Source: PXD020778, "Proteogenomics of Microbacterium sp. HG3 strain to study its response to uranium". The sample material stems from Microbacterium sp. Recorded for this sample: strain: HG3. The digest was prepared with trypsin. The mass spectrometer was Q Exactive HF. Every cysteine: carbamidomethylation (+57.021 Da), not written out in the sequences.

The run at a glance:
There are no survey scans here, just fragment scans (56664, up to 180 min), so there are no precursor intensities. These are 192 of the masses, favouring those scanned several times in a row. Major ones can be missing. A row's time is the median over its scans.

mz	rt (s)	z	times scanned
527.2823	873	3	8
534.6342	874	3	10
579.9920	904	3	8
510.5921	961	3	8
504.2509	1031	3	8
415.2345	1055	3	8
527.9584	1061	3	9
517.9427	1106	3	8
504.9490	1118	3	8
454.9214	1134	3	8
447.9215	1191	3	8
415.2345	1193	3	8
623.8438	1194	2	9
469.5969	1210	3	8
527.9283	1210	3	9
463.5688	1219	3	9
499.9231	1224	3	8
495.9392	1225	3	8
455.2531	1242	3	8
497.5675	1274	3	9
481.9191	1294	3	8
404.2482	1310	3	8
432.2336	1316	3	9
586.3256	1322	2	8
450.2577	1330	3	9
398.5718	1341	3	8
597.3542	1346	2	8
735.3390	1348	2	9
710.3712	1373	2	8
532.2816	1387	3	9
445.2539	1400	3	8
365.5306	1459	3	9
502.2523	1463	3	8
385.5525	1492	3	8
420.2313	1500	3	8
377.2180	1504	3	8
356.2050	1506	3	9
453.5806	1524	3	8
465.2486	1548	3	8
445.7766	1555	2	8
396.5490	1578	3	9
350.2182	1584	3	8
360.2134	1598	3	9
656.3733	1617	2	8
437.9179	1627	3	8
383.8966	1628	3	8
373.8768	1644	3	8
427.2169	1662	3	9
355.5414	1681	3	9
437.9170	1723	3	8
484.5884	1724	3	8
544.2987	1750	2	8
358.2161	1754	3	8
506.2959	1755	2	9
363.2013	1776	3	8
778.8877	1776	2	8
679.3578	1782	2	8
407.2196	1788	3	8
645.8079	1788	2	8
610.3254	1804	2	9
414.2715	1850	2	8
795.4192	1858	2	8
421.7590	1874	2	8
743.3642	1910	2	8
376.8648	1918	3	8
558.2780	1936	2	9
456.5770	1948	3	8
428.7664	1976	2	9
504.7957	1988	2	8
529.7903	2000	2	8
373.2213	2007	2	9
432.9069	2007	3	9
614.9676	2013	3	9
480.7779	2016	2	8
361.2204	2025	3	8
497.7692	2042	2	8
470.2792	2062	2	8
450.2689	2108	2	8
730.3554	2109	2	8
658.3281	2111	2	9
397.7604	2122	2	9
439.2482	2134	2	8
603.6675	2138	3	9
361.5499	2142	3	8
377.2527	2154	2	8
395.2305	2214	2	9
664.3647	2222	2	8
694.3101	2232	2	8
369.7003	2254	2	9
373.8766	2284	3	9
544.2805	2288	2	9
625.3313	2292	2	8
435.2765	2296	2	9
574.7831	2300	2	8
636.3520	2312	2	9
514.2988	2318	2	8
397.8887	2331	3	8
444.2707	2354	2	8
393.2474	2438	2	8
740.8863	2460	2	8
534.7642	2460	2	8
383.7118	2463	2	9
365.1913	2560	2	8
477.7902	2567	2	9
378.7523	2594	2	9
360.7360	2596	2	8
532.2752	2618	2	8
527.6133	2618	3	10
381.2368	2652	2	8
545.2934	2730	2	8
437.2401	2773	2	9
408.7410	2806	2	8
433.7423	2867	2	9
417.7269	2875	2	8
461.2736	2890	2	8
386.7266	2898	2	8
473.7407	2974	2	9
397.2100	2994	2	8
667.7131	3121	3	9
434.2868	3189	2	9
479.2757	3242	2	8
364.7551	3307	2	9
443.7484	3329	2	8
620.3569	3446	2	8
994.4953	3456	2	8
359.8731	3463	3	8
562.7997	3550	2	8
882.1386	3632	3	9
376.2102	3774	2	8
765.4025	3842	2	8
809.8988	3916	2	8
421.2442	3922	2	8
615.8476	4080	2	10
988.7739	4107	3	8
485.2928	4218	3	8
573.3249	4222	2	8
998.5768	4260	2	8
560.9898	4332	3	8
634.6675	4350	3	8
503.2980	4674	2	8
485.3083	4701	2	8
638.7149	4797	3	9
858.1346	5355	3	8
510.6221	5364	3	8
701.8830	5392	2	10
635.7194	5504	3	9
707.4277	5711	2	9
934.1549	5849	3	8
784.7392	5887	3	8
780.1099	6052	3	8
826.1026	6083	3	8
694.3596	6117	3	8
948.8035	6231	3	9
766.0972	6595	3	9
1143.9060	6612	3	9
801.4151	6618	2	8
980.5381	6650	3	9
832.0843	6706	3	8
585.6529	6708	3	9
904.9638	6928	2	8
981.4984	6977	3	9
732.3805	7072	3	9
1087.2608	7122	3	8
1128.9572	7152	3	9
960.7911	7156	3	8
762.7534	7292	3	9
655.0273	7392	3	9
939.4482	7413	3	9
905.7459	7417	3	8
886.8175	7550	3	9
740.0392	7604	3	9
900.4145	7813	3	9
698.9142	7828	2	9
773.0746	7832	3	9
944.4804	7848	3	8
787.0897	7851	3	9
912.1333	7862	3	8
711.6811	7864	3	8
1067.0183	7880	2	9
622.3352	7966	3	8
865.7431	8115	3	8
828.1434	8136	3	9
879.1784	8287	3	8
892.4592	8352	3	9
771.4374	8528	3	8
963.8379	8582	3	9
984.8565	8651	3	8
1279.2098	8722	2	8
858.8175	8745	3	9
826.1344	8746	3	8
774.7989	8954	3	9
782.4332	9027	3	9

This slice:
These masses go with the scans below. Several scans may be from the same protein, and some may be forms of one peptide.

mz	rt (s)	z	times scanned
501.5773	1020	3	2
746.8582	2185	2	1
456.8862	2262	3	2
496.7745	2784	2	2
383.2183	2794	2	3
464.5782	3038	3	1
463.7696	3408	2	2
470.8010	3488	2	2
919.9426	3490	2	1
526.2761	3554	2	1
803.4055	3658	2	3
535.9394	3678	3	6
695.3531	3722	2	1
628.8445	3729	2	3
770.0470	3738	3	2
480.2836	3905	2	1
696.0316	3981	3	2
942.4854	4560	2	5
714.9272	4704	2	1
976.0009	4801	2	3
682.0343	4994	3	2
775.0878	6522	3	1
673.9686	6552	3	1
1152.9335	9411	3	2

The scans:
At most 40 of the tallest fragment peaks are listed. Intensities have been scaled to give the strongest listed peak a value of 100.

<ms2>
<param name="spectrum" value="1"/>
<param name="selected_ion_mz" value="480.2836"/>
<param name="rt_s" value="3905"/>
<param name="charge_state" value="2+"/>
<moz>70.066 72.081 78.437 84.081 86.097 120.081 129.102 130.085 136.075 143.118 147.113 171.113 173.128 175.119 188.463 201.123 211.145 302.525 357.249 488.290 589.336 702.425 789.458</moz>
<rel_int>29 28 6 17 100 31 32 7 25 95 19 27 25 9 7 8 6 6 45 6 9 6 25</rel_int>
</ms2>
Labelled peaks: {"imm L/I": 86.097, "a2": 143.118, "y3": 357.249, "y1-18": 129.102, "imm P": 70.066, "b2": 171.113, "internal LS-28": 173.128, "y7": 789.458, "y1": 147.113, "imm K-17": 84.081, "y5": 589.336, "internal LS": 201.123, "y1-17": 130.085, "y4": 488.290, "y6": 702.425, "internal PL": 211.145}
Call: GLSLTMPLK (confidence 99%)
Source protein: Shikimate dehydrogenase (RSA3_18155, A0A147F264, Microbacterium testaceum)

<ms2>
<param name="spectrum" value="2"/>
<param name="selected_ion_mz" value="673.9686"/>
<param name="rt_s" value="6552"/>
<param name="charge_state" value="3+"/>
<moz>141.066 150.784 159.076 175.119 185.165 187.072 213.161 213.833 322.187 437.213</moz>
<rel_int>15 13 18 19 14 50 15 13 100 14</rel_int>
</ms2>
Labelled peaks: -
Call: unidentified

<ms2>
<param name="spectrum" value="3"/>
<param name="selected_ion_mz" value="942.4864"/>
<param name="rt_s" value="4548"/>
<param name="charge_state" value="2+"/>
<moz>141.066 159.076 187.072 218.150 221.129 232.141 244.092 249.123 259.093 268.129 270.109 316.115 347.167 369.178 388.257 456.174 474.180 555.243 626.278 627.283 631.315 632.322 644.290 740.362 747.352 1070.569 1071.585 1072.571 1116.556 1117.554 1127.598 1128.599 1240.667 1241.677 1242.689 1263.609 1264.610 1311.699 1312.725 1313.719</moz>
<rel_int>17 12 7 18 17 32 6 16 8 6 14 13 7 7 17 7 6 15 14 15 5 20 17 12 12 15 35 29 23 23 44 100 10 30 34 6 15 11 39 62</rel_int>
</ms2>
Labelled peaks: {"y11": 1127.598, "y6": 632.322, "y2": 218.150, "y4": 388.257, "b7": 644.290, "b2-18": 141.066, "b6-18": 555.243, "y10": 1070.569, "b7-18": 626.278, "b3-18": 270.109, "internal EEG": 316.115, "b2": 159.076, "y7": 747.352, "y13": 1311.699, "y12": 1240.667, "b5-18": 456.174, "b5": 474.180}
Call: GTEEGVAIGPLIDEDAVAK (confidence 99%)

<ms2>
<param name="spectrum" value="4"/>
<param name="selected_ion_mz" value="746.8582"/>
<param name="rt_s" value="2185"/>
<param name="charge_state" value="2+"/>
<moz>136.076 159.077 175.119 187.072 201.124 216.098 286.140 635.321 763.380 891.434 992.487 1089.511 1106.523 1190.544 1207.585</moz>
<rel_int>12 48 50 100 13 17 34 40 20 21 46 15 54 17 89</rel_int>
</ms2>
Labelled peaks: {"b2": 187.072, "y10": 1207.585, "y9": 1106.523, "y1": 175.119, "a2": 159.077, "y8": 992.487, "y5": 635.321, "b3": 286.140, "y7": 891.434, "y6": 763.380, "internal TN": 216.098, "y10-17": 1190.544, "y9-17": 1089.511, "internal VT": 201.124}
Call: DAVTNTQQTDMLR (confidence 99%)

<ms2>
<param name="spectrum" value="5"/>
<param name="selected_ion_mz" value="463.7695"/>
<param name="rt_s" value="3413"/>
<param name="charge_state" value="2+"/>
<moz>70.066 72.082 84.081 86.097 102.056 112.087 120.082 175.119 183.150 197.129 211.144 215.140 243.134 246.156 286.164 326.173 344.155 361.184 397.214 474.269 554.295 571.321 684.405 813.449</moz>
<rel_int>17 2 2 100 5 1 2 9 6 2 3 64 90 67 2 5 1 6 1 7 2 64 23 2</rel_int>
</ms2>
Labelled peaks: {"imm L/I": 86.097, "b2": 243.134, "y2": 246.156, "y5": 571.321, "a2": 215.140, "y6": 684.405, "imm P": 70.066, "y1": 175.119, "y4": 474.269, "internal LP-28": 183.150, "y3": 361.184, "imm E": 102.056, "internal PLD": 326.173, "internal LP": 211.144, "y5-17": 554.295, "y7": 813.449, "y5^2": 286.164, "y3-17": 344.155, "imm R-17": 112.087}
Call: LELPLDAR (confidence 99%)
Source protein: Transcription-repair coupling factor (mfd, A0ACD4B2W8, Microbacterium maritypicum)

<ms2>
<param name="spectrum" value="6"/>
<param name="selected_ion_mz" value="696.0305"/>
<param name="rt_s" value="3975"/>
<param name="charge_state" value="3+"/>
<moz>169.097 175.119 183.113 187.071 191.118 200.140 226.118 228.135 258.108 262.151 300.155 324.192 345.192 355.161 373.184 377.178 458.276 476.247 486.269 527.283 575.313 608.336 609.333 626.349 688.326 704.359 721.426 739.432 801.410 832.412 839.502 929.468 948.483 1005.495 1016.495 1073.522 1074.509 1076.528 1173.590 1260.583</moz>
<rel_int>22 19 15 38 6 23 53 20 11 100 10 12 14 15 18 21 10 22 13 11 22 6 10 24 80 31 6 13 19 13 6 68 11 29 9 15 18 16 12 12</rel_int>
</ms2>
Labelled peaks: -
Call: no peptide assigned
Seems to contain ions of: FAPAGFLPSAEER/2 at m/z 696.35, with y1 175.119, y6 688.326, y7 801.410, y8 948.483, y9 1005.495, y11 1173.590

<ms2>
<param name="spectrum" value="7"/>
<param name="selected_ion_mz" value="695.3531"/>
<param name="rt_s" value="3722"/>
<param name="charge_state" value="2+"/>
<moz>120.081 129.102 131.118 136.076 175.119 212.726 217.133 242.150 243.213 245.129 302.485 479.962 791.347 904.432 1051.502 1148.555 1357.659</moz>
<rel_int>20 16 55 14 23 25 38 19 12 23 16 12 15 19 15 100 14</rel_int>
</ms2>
Labelled peaks: {"y10": 1148.555, "internal PF-28": 217.133, "y1": 175.119, "internal PF": 245.129, "imm F": 120.081, "b2": 242.150, "y8": 904.432, "y9": 1051.502, "y7": 791.347}
Call: IQPFLTDADVDR (confidence 90%)
Source protein: PRD domain-containing protein (F6W70_15235, A0AAD3ZY73, Microbacterium maritypicum)

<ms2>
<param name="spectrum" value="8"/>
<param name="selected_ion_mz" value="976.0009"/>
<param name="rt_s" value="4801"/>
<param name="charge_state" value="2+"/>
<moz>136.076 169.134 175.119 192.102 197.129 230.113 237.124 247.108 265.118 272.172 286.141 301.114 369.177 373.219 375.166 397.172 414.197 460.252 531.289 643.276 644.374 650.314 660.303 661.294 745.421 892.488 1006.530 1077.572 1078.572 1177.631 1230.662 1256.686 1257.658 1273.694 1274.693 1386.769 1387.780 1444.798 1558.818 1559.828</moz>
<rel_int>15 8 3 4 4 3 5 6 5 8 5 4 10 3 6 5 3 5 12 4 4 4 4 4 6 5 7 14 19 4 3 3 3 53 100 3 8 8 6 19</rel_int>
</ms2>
Labelled peaks: {"y12": 1273.694, "imm Y": 136.076, "y10": 1077.572, "y5": 531.289, "internal PV-28": 169.134, "y2": 272.172, "y9": 1006.530, "y7": 745.421, "b2-18": 247.108, "b3-18": 375.166, "y15": 1558.818, "internal N[Deamidated]GL": 286.141, "a2": 237.124, "b2": 265.118, "y8": 892.488, "y4": 460.252, "b6-18": 660.303, "internal QN[Deamidated]G": 301.114, "y6": 644.374, "internal PV": 197.129, "y3": 373.219, "internal TQ": 230.113, "y13": 1386.769, "internal QN[Deamidated]GL": 414.197, "y1": 175.119}
Call: YTQN[Deamidated]GLPVANFTIASTPR (confidence 75%) or something unlisted (confidence 25%)
Source protein: Single-stranded DNA-binding protein (NMQ05_17920, A0ACD4B6E4, Microbacterium maritypicum), if the peptide is right

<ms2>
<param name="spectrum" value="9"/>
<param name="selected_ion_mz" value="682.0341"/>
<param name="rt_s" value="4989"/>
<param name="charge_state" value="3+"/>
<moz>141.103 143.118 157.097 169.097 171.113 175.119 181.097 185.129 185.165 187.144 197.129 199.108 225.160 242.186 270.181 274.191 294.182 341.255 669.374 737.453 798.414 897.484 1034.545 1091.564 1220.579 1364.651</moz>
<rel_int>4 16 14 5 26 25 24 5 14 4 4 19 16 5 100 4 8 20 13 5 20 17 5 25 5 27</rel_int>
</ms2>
Labelled peaks: {"b3": 270.181, "y12": 1364.651, "internal GI": 171.113, "y1": 175.119, "y9": 1091.564, "internal PT-18": 181.097, "y6": 798.414, "internal PT": 199.108, "y7": 897.484, "internal GI-28": 143.118, "b2": 157.097, "y5": 669.374, "a3": 242.186, "y8": 1034.545, "b8": 737.453, "internal VP": 197.129, "y2": 274.191}
Call: VGIVPTLGSEGHVETFFVR (confidence 99%)

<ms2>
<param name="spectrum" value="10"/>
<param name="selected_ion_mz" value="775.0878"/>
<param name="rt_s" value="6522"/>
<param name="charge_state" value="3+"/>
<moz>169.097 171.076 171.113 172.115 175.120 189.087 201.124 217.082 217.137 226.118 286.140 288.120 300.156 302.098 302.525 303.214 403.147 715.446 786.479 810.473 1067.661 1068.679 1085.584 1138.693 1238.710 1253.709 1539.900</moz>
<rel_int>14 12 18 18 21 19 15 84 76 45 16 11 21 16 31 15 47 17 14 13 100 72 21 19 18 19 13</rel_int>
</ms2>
Labelled peaks: {"y10": 1067.661, "b2": 217.082, "b4": 403.147, "internal ADL": 300.156, "y1": 175.120, "a2": 189.087, "y11": 1138.693, "y12": 1253.709, "internal LG": 171.113, "y6": 715.446, "internal DLG": 286.140, "internal DAD": 302.098, "y2": 303.214, "internal AP": 169.097, "y7": 786.479, "b3": 288.120}
Call: TDADLGLVDGLDAPALAGLLEKR (confidence 45%) or TDADIGLVDGLDAPALAGLIEKR (confidence 45%)
The I/L forms fit the peaks equally well.
Source protein: Transcription-repair coupling factor (mfd, A0ACD4B2W8, Microbacterium maritypicum)

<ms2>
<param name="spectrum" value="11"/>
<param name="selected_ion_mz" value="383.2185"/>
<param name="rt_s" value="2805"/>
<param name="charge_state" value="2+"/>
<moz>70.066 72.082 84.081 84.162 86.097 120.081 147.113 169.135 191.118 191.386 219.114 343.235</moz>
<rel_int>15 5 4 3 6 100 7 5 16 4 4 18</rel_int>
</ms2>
Labelled peaks: {"imm F": 120.081, "y3": 343.235, "a2": 191.118, "imm P": 70.066, "y1": 147.113, "imm V": 72.082, "b2": 219.114, "imm K-17": 84.081}
Call: FAGFPVK (confidence 90%)
Source protein: Transcription-repair coupling factor (mfd, A0ACD4B2W8, Microbacterium maritypicum)

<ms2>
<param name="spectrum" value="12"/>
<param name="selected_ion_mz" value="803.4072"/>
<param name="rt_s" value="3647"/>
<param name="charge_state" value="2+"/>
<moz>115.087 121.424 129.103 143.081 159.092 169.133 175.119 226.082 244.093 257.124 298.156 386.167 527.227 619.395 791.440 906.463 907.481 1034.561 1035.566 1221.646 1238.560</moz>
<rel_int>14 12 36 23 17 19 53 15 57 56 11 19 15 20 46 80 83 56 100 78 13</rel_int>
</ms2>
Labelled peaks: {"y8": 906.463, "internal NE": 244.093, "y9": 1034.561, "b3": 257.124, "y1": 175.119, "y7": 791.440, "b2": 143.081, "y5": 619.395, "b4": 386.167, "imm W": 159.092, "internal NE-18": 226.082, "a2": 115.087}
Call: AANEWKDGDALFLR (confidence 99%)
Source protein: Single-stranded DNA-binding protein (NMQ05_17920, A0ACD4B6E4, Microbacterium maritypicum)

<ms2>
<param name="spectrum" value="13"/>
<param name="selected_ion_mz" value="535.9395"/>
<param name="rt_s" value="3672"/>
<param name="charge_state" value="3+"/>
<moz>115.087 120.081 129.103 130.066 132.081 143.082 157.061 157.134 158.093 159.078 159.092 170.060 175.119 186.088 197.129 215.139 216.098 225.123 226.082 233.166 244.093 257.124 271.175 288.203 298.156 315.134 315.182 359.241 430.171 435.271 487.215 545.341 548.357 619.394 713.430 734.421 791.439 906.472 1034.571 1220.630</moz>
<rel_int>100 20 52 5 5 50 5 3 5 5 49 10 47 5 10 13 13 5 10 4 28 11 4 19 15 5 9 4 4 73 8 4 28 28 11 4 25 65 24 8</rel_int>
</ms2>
The same neutral mass as scan 12, at another charge and at about the same time. Recurring here: scan 12's b2, b3, y1, y5, y7, y8 and y9.
Labelled peaks: {"a2": 115.087, "y3": 435.271, "y8": 906.472, "b2": 143.082, "imm W": 159.092, "y1": 175.119, "internal NE": 244.093, "y5": 619.394, "y4": 548.357, "y7": 791.439, "y9": 1034.571, "imm F": 120.081, "y2": 288.203, "internal NE-28": 216.098, "b3": 257.124, "internal NE-18": 226.082, "internal WK": 315.182, "y10": 1220.630, "y1-17": 158.093, "internal AN": 186.088, "y6": 734.421, "y2-17": 271.175, "internal NEW": 430.171}
Call: AANEWKDGDALFLR (confidence 99%)
Source protein: Single-stranded DNA-binding protein (NMQ05_17920, A0ACD4B6E4, Microbacterium maritypicum)

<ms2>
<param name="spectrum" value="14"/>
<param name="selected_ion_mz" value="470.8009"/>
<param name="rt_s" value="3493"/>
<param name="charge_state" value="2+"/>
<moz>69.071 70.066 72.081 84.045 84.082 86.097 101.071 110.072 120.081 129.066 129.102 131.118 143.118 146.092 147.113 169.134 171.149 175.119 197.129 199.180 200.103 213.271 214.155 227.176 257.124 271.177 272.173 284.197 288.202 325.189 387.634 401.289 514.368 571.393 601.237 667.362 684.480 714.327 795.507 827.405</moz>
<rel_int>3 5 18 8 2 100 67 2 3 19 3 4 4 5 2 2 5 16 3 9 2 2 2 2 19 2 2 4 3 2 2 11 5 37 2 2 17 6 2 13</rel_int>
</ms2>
Labelled peaks: {"imm L/I": 86.097, "a2": 101.071, "y5": 571.393, "b2": 129.066, "b3": 257.124, "y6": 684.480, "y1": 175.119, "y3": 401.289, "internal IL-28": 199.180, "imm Q-17": 84.045, "y4": 514.368, "internal LGI": 284.197, "y2": 288.202, "internal IL": 227.176, "internal AQ": 200.103, "y7-17": 795.507, "y2-17": 271.177}
Call: GAQLGILIR (confidence 99%)
Source protein: Cation-transporting P-type ATPase B (F6W70_17550, A0AAD3X007, Microbacterium maritypicum)

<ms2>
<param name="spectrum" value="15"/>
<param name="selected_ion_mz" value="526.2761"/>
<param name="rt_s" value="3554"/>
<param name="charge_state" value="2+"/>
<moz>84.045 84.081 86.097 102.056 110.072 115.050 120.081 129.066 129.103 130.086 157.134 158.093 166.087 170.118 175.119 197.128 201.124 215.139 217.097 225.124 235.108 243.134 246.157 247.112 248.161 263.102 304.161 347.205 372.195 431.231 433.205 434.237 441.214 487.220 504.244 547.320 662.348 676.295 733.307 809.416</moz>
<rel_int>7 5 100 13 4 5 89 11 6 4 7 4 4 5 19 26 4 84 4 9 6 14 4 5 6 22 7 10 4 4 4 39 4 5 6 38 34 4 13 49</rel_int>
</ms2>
Labelled peaks: {"imm L/I": 86.097, "imm F": 120.081, "a2": 215.139, "y7": 809.416, "y4": 434.237, "y5": 547.320, "y6": 662.348, "internal FD": 263.102, "y1": 175.119, "b2": 243.134, "a1": 102.056, "y3": 347.205, "b2-18": 225.124, "imm E-18": 84.045, "internal FD-28": 235.108, "b4-18": 487.220, "y2": 246.157, "y1-17": 158.093, "internal LS": 201.124, "b3-18": 372.195}
Call: EIFDLSTAR (confidence 99%)
Source protein: PadR family transcriptional regulator (F6W70_03185, A0AAD3X3B5, Microbacterium maritypicum)

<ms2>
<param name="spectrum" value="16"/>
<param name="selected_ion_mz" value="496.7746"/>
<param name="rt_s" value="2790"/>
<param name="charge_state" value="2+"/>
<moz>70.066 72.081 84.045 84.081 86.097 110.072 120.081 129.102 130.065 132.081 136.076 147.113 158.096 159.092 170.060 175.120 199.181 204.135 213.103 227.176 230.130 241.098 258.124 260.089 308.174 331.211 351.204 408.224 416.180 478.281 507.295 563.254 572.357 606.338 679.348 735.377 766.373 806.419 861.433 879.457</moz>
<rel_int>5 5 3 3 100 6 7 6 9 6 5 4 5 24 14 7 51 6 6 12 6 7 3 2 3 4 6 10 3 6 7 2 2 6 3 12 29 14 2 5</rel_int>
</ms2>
Labelled peaks: {"imm L/I": 86.097, "a2": 199.181, "y8": 766.373, "b2": 227.176, "y4": 408.224, "imm F": 120.081, "y5": 507.295, "y2": 204.135, "y1-18": 129.102, "y3": 351.204, "imm V": 72.081, "y9": 879.457, "y1": 147.113, "y7": 679.348, "imm K-17": 84.081, "internal SGD": 260.089}
Call: LLSGDVGFGK (confidence 99%)
Source protein: Transcription-repair coupling factor (mfd, A0ACD4B2W8, Microbacterium maritypicum)

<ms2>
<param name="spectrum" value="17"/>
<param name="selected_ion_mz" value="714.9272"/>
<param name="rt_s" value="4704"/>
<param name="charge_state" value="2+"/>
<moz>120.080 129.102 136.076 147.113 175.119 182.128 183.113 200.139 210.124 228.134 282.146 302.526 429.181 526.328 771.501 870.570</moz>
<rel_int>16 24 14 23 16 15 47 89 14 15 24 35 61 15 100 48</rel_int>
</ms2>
Labelled peaks: {"y7": 771.501, "a2": 200.139, "b4-17": 429.181, "y8": 870.570, "y1-18": 129.102, "b3-17": 282.146, "y1": 147.113, "b2": 228.134, "b2-18": 210.124}
Call: QVAM[Oxidation]LVPTTLLVK (confidence 90%)
Source protein: Transcription-repair coupling factor (mfd, A0ACD4B2W8, Microbacterium maritypicum)

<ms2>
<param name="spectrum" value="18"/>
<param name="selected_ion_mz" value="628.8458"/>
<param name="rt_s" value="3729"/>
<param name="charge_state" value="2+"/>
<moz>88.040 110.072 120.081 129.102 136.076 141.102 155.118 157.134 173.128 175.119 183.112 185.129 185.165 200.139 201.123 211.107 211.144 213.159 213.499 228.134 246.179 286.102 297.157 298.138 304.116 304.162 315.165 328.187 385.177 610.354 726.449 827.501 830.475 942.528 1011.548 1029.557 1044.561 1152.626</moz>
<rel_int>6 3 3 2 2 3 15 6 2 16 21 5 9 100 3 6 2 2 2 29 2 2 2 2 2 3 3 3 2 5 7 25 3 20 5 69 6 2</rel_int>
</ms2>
Labelled peaks: {"a2": 200.139, "y9": 1029.557, "b2": 228.134, "y7": 827.501, "internal LS-18": 183.112, "y8": 942.528, "y1": 175.119, "y6": 726.449, "imm D": 88.040, "b2-17": 211.107, "y9-18": 1011.548, "y5-17": 610.354, "b3": 315.165, "internal LS": 201.123, "y2": 304.162, "internal PL": 211.144, "internal SDT-18": 286.102, "b3-17": 298.138, "b3-18": 297.157, "internal LS-28": 173.128, "internal SDT": 304.116}
Call: NLSDTVPLIER (confidence 90%) or NLSDTVPLLER (confidence 10%)
The I/L forms fit the peaks equally well.
Source protein: ABC transporter permease (NMQ05_07835, A0ACD4BAQ7, Microbacterium maritypicum)

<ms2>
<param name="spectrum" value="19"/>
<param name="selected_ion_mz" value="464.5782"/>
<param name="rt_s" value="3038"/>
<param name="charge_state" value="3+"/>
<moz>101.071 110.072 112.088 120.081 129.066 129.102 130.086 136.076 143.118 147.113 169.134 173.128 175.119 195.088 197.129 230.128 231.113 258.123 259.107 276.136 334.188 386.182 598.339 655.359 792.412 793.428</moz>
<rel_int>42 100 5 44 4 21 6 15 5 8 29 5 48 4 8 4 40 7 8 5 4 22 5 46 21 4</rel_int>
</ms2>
Labelled peaks: {"imm H": 110.072, "y1": 175.119, "y5": 655.359, "imm F": 120.081, "a1": 101.071, "internal PV-28": 169.134, "b3-18": 386.182, "y6": 792.412, "imm Y": 136.076, "internal PV": 197.129, "b2-17": 259.107, "b2-18": 258.123, "y4": 598.339, "b2": 276.136, "imm R-17": 112.088, "internal PVH": 334.188, "internal HG": 195.088}
Call: QFQPVHGYFLR (confidence 99%)
Source protein: PadR family transcriptional regulator (F6W70_03185, A0AAD3X3B5, Microbacterium maritypicum)

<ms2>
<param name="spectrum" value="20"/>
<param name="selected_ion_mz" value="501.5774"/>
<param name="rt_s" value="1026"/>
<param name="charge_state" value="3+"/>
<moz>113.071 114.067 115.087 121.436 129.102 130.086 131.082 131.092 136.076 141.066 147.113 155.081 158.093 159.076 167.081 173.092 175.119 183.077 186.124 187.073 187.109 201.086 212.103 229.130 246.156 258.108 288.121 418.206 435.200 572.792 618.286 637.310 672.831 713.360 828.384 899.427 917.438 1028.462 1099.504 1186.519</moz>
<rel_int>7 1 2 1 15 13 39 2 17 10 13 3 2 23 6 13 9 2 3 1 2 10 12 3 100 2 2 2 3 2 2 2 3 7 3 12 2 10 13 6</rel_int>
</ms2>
Labelled peaks: {"y2": 246.156, "a2": 131.082, "b2": 159.076, "internal AE-28": 173.092, "b3-18": 212.103, "internal AE": 201.086, "b2-18": 141.066, "y1": 175.119, "y2-17": 229.130, "y13^2": 672.831, "y6": 618.286, "y1-17": 158.093, "y4": 418.206, "y11^2": 572.792, "internal ADA": 258.108, "internal SAE": 288.121, "internal AE-18": 183.077, "y12^2": 637.310, "internal AD": 187.073}
Call: ASAEADAIRAEGDAR (confidence 99%)
Source protein: SPFH domain-containing protein (PWF71_03425, A0AAJ5VCI7, Microbacterium maritypicum)

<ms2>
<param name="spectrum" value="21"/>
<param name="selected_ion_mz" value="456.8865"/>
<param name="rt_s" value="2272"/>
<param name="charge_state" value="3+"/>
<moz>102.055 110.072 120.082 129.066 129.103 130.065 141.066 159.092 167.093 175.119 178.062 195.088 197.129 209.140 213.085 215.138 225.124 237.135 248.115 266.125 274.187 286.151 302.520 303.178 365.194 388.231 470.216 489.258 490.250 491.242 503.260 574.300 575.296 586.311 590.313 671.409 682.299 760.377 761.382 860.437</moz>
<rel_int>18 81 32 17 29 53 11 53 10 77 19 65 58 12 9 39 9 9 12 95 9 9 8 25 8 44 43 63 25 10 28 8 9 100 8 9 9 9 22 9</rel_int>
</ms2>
Labelled peaks: {"y4": 586.311, "b3": 266.125, "imm H": 110.072, "y1": 175.119, "b2": 195.088, "y3": 489.258, "imm W": 159.092, "b5": 470.216, "imm F": 120.082, "y2": 303.178, "b3-18": 248.115, "a2": 167.093, "y2-17": 286.151, "internal PD": 213.085, "b7": 682.299}
Call: GHAFGPDTPWQR (confidence 99%)
Source protein: Transcription-repair coupling factor (mfd, A0ACD4B2W8, Microbacterium maritypicum)

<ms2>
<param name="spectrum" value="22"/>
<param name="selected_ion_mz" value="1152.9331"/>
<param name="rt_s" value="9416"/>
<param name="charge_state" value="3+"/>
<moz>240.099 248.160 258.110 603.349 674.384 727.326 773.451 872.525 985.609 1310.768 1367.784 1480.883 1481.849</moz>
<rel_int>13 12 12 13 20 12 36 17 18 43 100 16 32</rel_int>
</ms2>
Labelled peaks: {"y14": 1367.784, "y13": 1310.768, "y8": 773.451, "y7": 674.384, "y10": 985.609, "y9": 872.525, "y15": 1480.883, "y6": 603.349, "internal EQ-18": 240.099, "b8-18": 727.326, "y2": 248.160, "internal EQ": 258.110}
Call: ADVTDATALDAAFTEVEQQLGPVEIVVANAGITK (confidence 90%)

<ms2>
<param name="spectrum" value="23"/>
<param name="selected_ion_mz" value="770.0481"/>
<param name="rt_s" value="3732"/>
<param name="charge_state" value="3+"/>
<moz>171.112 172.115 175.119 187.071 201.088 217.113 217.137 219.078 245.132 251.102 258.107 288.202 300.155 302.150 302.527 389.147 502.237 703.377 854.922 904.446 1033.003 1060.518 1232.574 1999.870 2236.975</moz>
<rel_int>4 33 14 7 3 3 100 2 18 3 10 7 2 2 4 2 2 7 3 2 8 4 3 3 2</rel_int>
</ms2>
Labelled peaks: {"a2": 217.137, "b2": 245.132, "y1": 175.119, "internal QE": 258.107, "y2": 288.202, "internal GE": 187.071, "y6": 703.377, "y9": 1060.518, "internal IG": 171.112, "y11": 1232.574, "internal EA": 201.088, "b3": 302.150, "b5": 502.237, "internal IGE": 300.155}
Call: MIGEAVATFRGDEVETGQELR (confidence 90%)
Source protein: Transcription-repair coupling factor (mfd, A0ACD4B2W8, Microbacterium maritypicum)

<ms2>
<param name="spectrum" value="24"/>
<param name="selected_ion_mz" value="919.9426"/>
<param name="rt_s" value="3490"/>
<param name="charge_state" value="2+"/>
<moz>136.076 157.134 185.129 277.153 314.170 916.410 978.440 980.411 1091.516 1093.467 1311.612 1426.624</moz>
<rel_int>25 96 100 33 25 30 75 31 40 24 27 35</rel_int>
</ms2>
Labelled peaks: {"b2": 185.129, "a2": 157.134, "y10": 978.440, "y11": 1091.516, "y14": 1426.624, "internal YI": 277.153, "y13": 1311.612, "b3": 314.170, "imm Y": 136.076}
Call: ALEVDGYIAESGTEAEGK (confidence 90%)
Source protein: PadR family transcriptional regulator (F6W70_03185, A0AAD3X3B5, Microbacterium maritypicum)

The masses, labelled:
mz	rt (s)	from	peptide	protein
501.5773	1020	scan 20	ASAEADAIRAEGDAR	SPFH domain-containing protein (A0AAJ5VCI7)
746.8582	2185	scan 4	DAVTNTQQTDMLR	-
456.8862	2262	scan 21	GHAFGPDTPWQR	mfd
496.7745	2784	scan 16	LLSGDVGFGK	mfd
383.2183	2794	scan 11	FAGFPVK	mfd
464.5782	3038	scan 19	QFQPVHGYFLR	PadR family transcriptional regulator (A0AAD3X3B5)
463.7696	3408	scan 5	LELPLDAR	mfd
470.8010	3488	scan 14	GAQLGILIR	Cation-transporting P-type ATPase B (A0AAD3X007)
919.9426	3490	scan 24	ALEVDGYIAESGTEAEGK	PadR family transcriptional regulator (A0AAD3X3B5)
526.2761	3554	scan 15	EIFDLSTAR	PadR family transcriptional regulator (A0AAD3X3B5)
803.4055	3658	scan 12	AANEWKDGDALFLR	Single-stranded DNA-binding protein (A0ACD4B6E4)
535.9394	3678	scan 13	AANEWKDGDALFLR	Single-stranded DNA-binding protein (A0ACD4B6E4)
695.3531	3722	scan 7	IQPFLTDADVDR	PRD domain-containing protein (A0AAD3ZY73)
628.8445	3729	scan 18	NLSDTVPLIER	ABC transporter permease (A0ACD4BAQ7)
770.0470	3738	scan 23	MIGEAVATFRGDEVETGQELR	mfd
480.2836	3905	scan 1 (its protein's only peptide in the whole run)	GLSLTMPLK	Shikimate dehydrogenase (A0A147F264) (rests on one peptide)
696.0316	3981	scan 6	unknown	-
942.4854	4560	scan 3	GTEEGVAIGPLIDEDAVAK	-
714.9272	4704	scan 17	QVAM[Oxidation]LVPTTLLVK	mfd
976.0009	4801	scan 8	YTQN[Deamidated]GLPVANFTIASTPR (uncertain)	Single-stranded DNA-binding protein (A0ACD4B6E4), if the peptide is right
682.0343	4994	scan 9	VGIVPTLGSEGHVETFFVR	-
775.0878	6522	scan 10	TDADLGLVDGLDAPALAGLLEKR (I or L uncertain)	mfd
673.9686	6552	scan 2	unknown	-
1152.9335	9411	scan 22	ADVTDATALDAAFTEVEQQLGPVEIVVANAGITK	-

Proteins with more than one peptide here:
- Scans 5, 10, 11, 16, 17, 21 and 23: 7 peptides of Transcription-repair coupling factor (mfd, A0ACD4B2W8, Microbacterium maritypicum). These scans cover residues 25-47, 614-625, 659-668, 685-697, 707-713 and 1012-1040 of its 1191 residues.
- Scans 15, 19 and 24: 3 peptides of PadR family transcriptional regulator (F6W70_03185, A0AAD3X3B5, Microbacterium maritypicum). These scans cover residues 14-24, 49-66 and 154-162 of its 201 residues.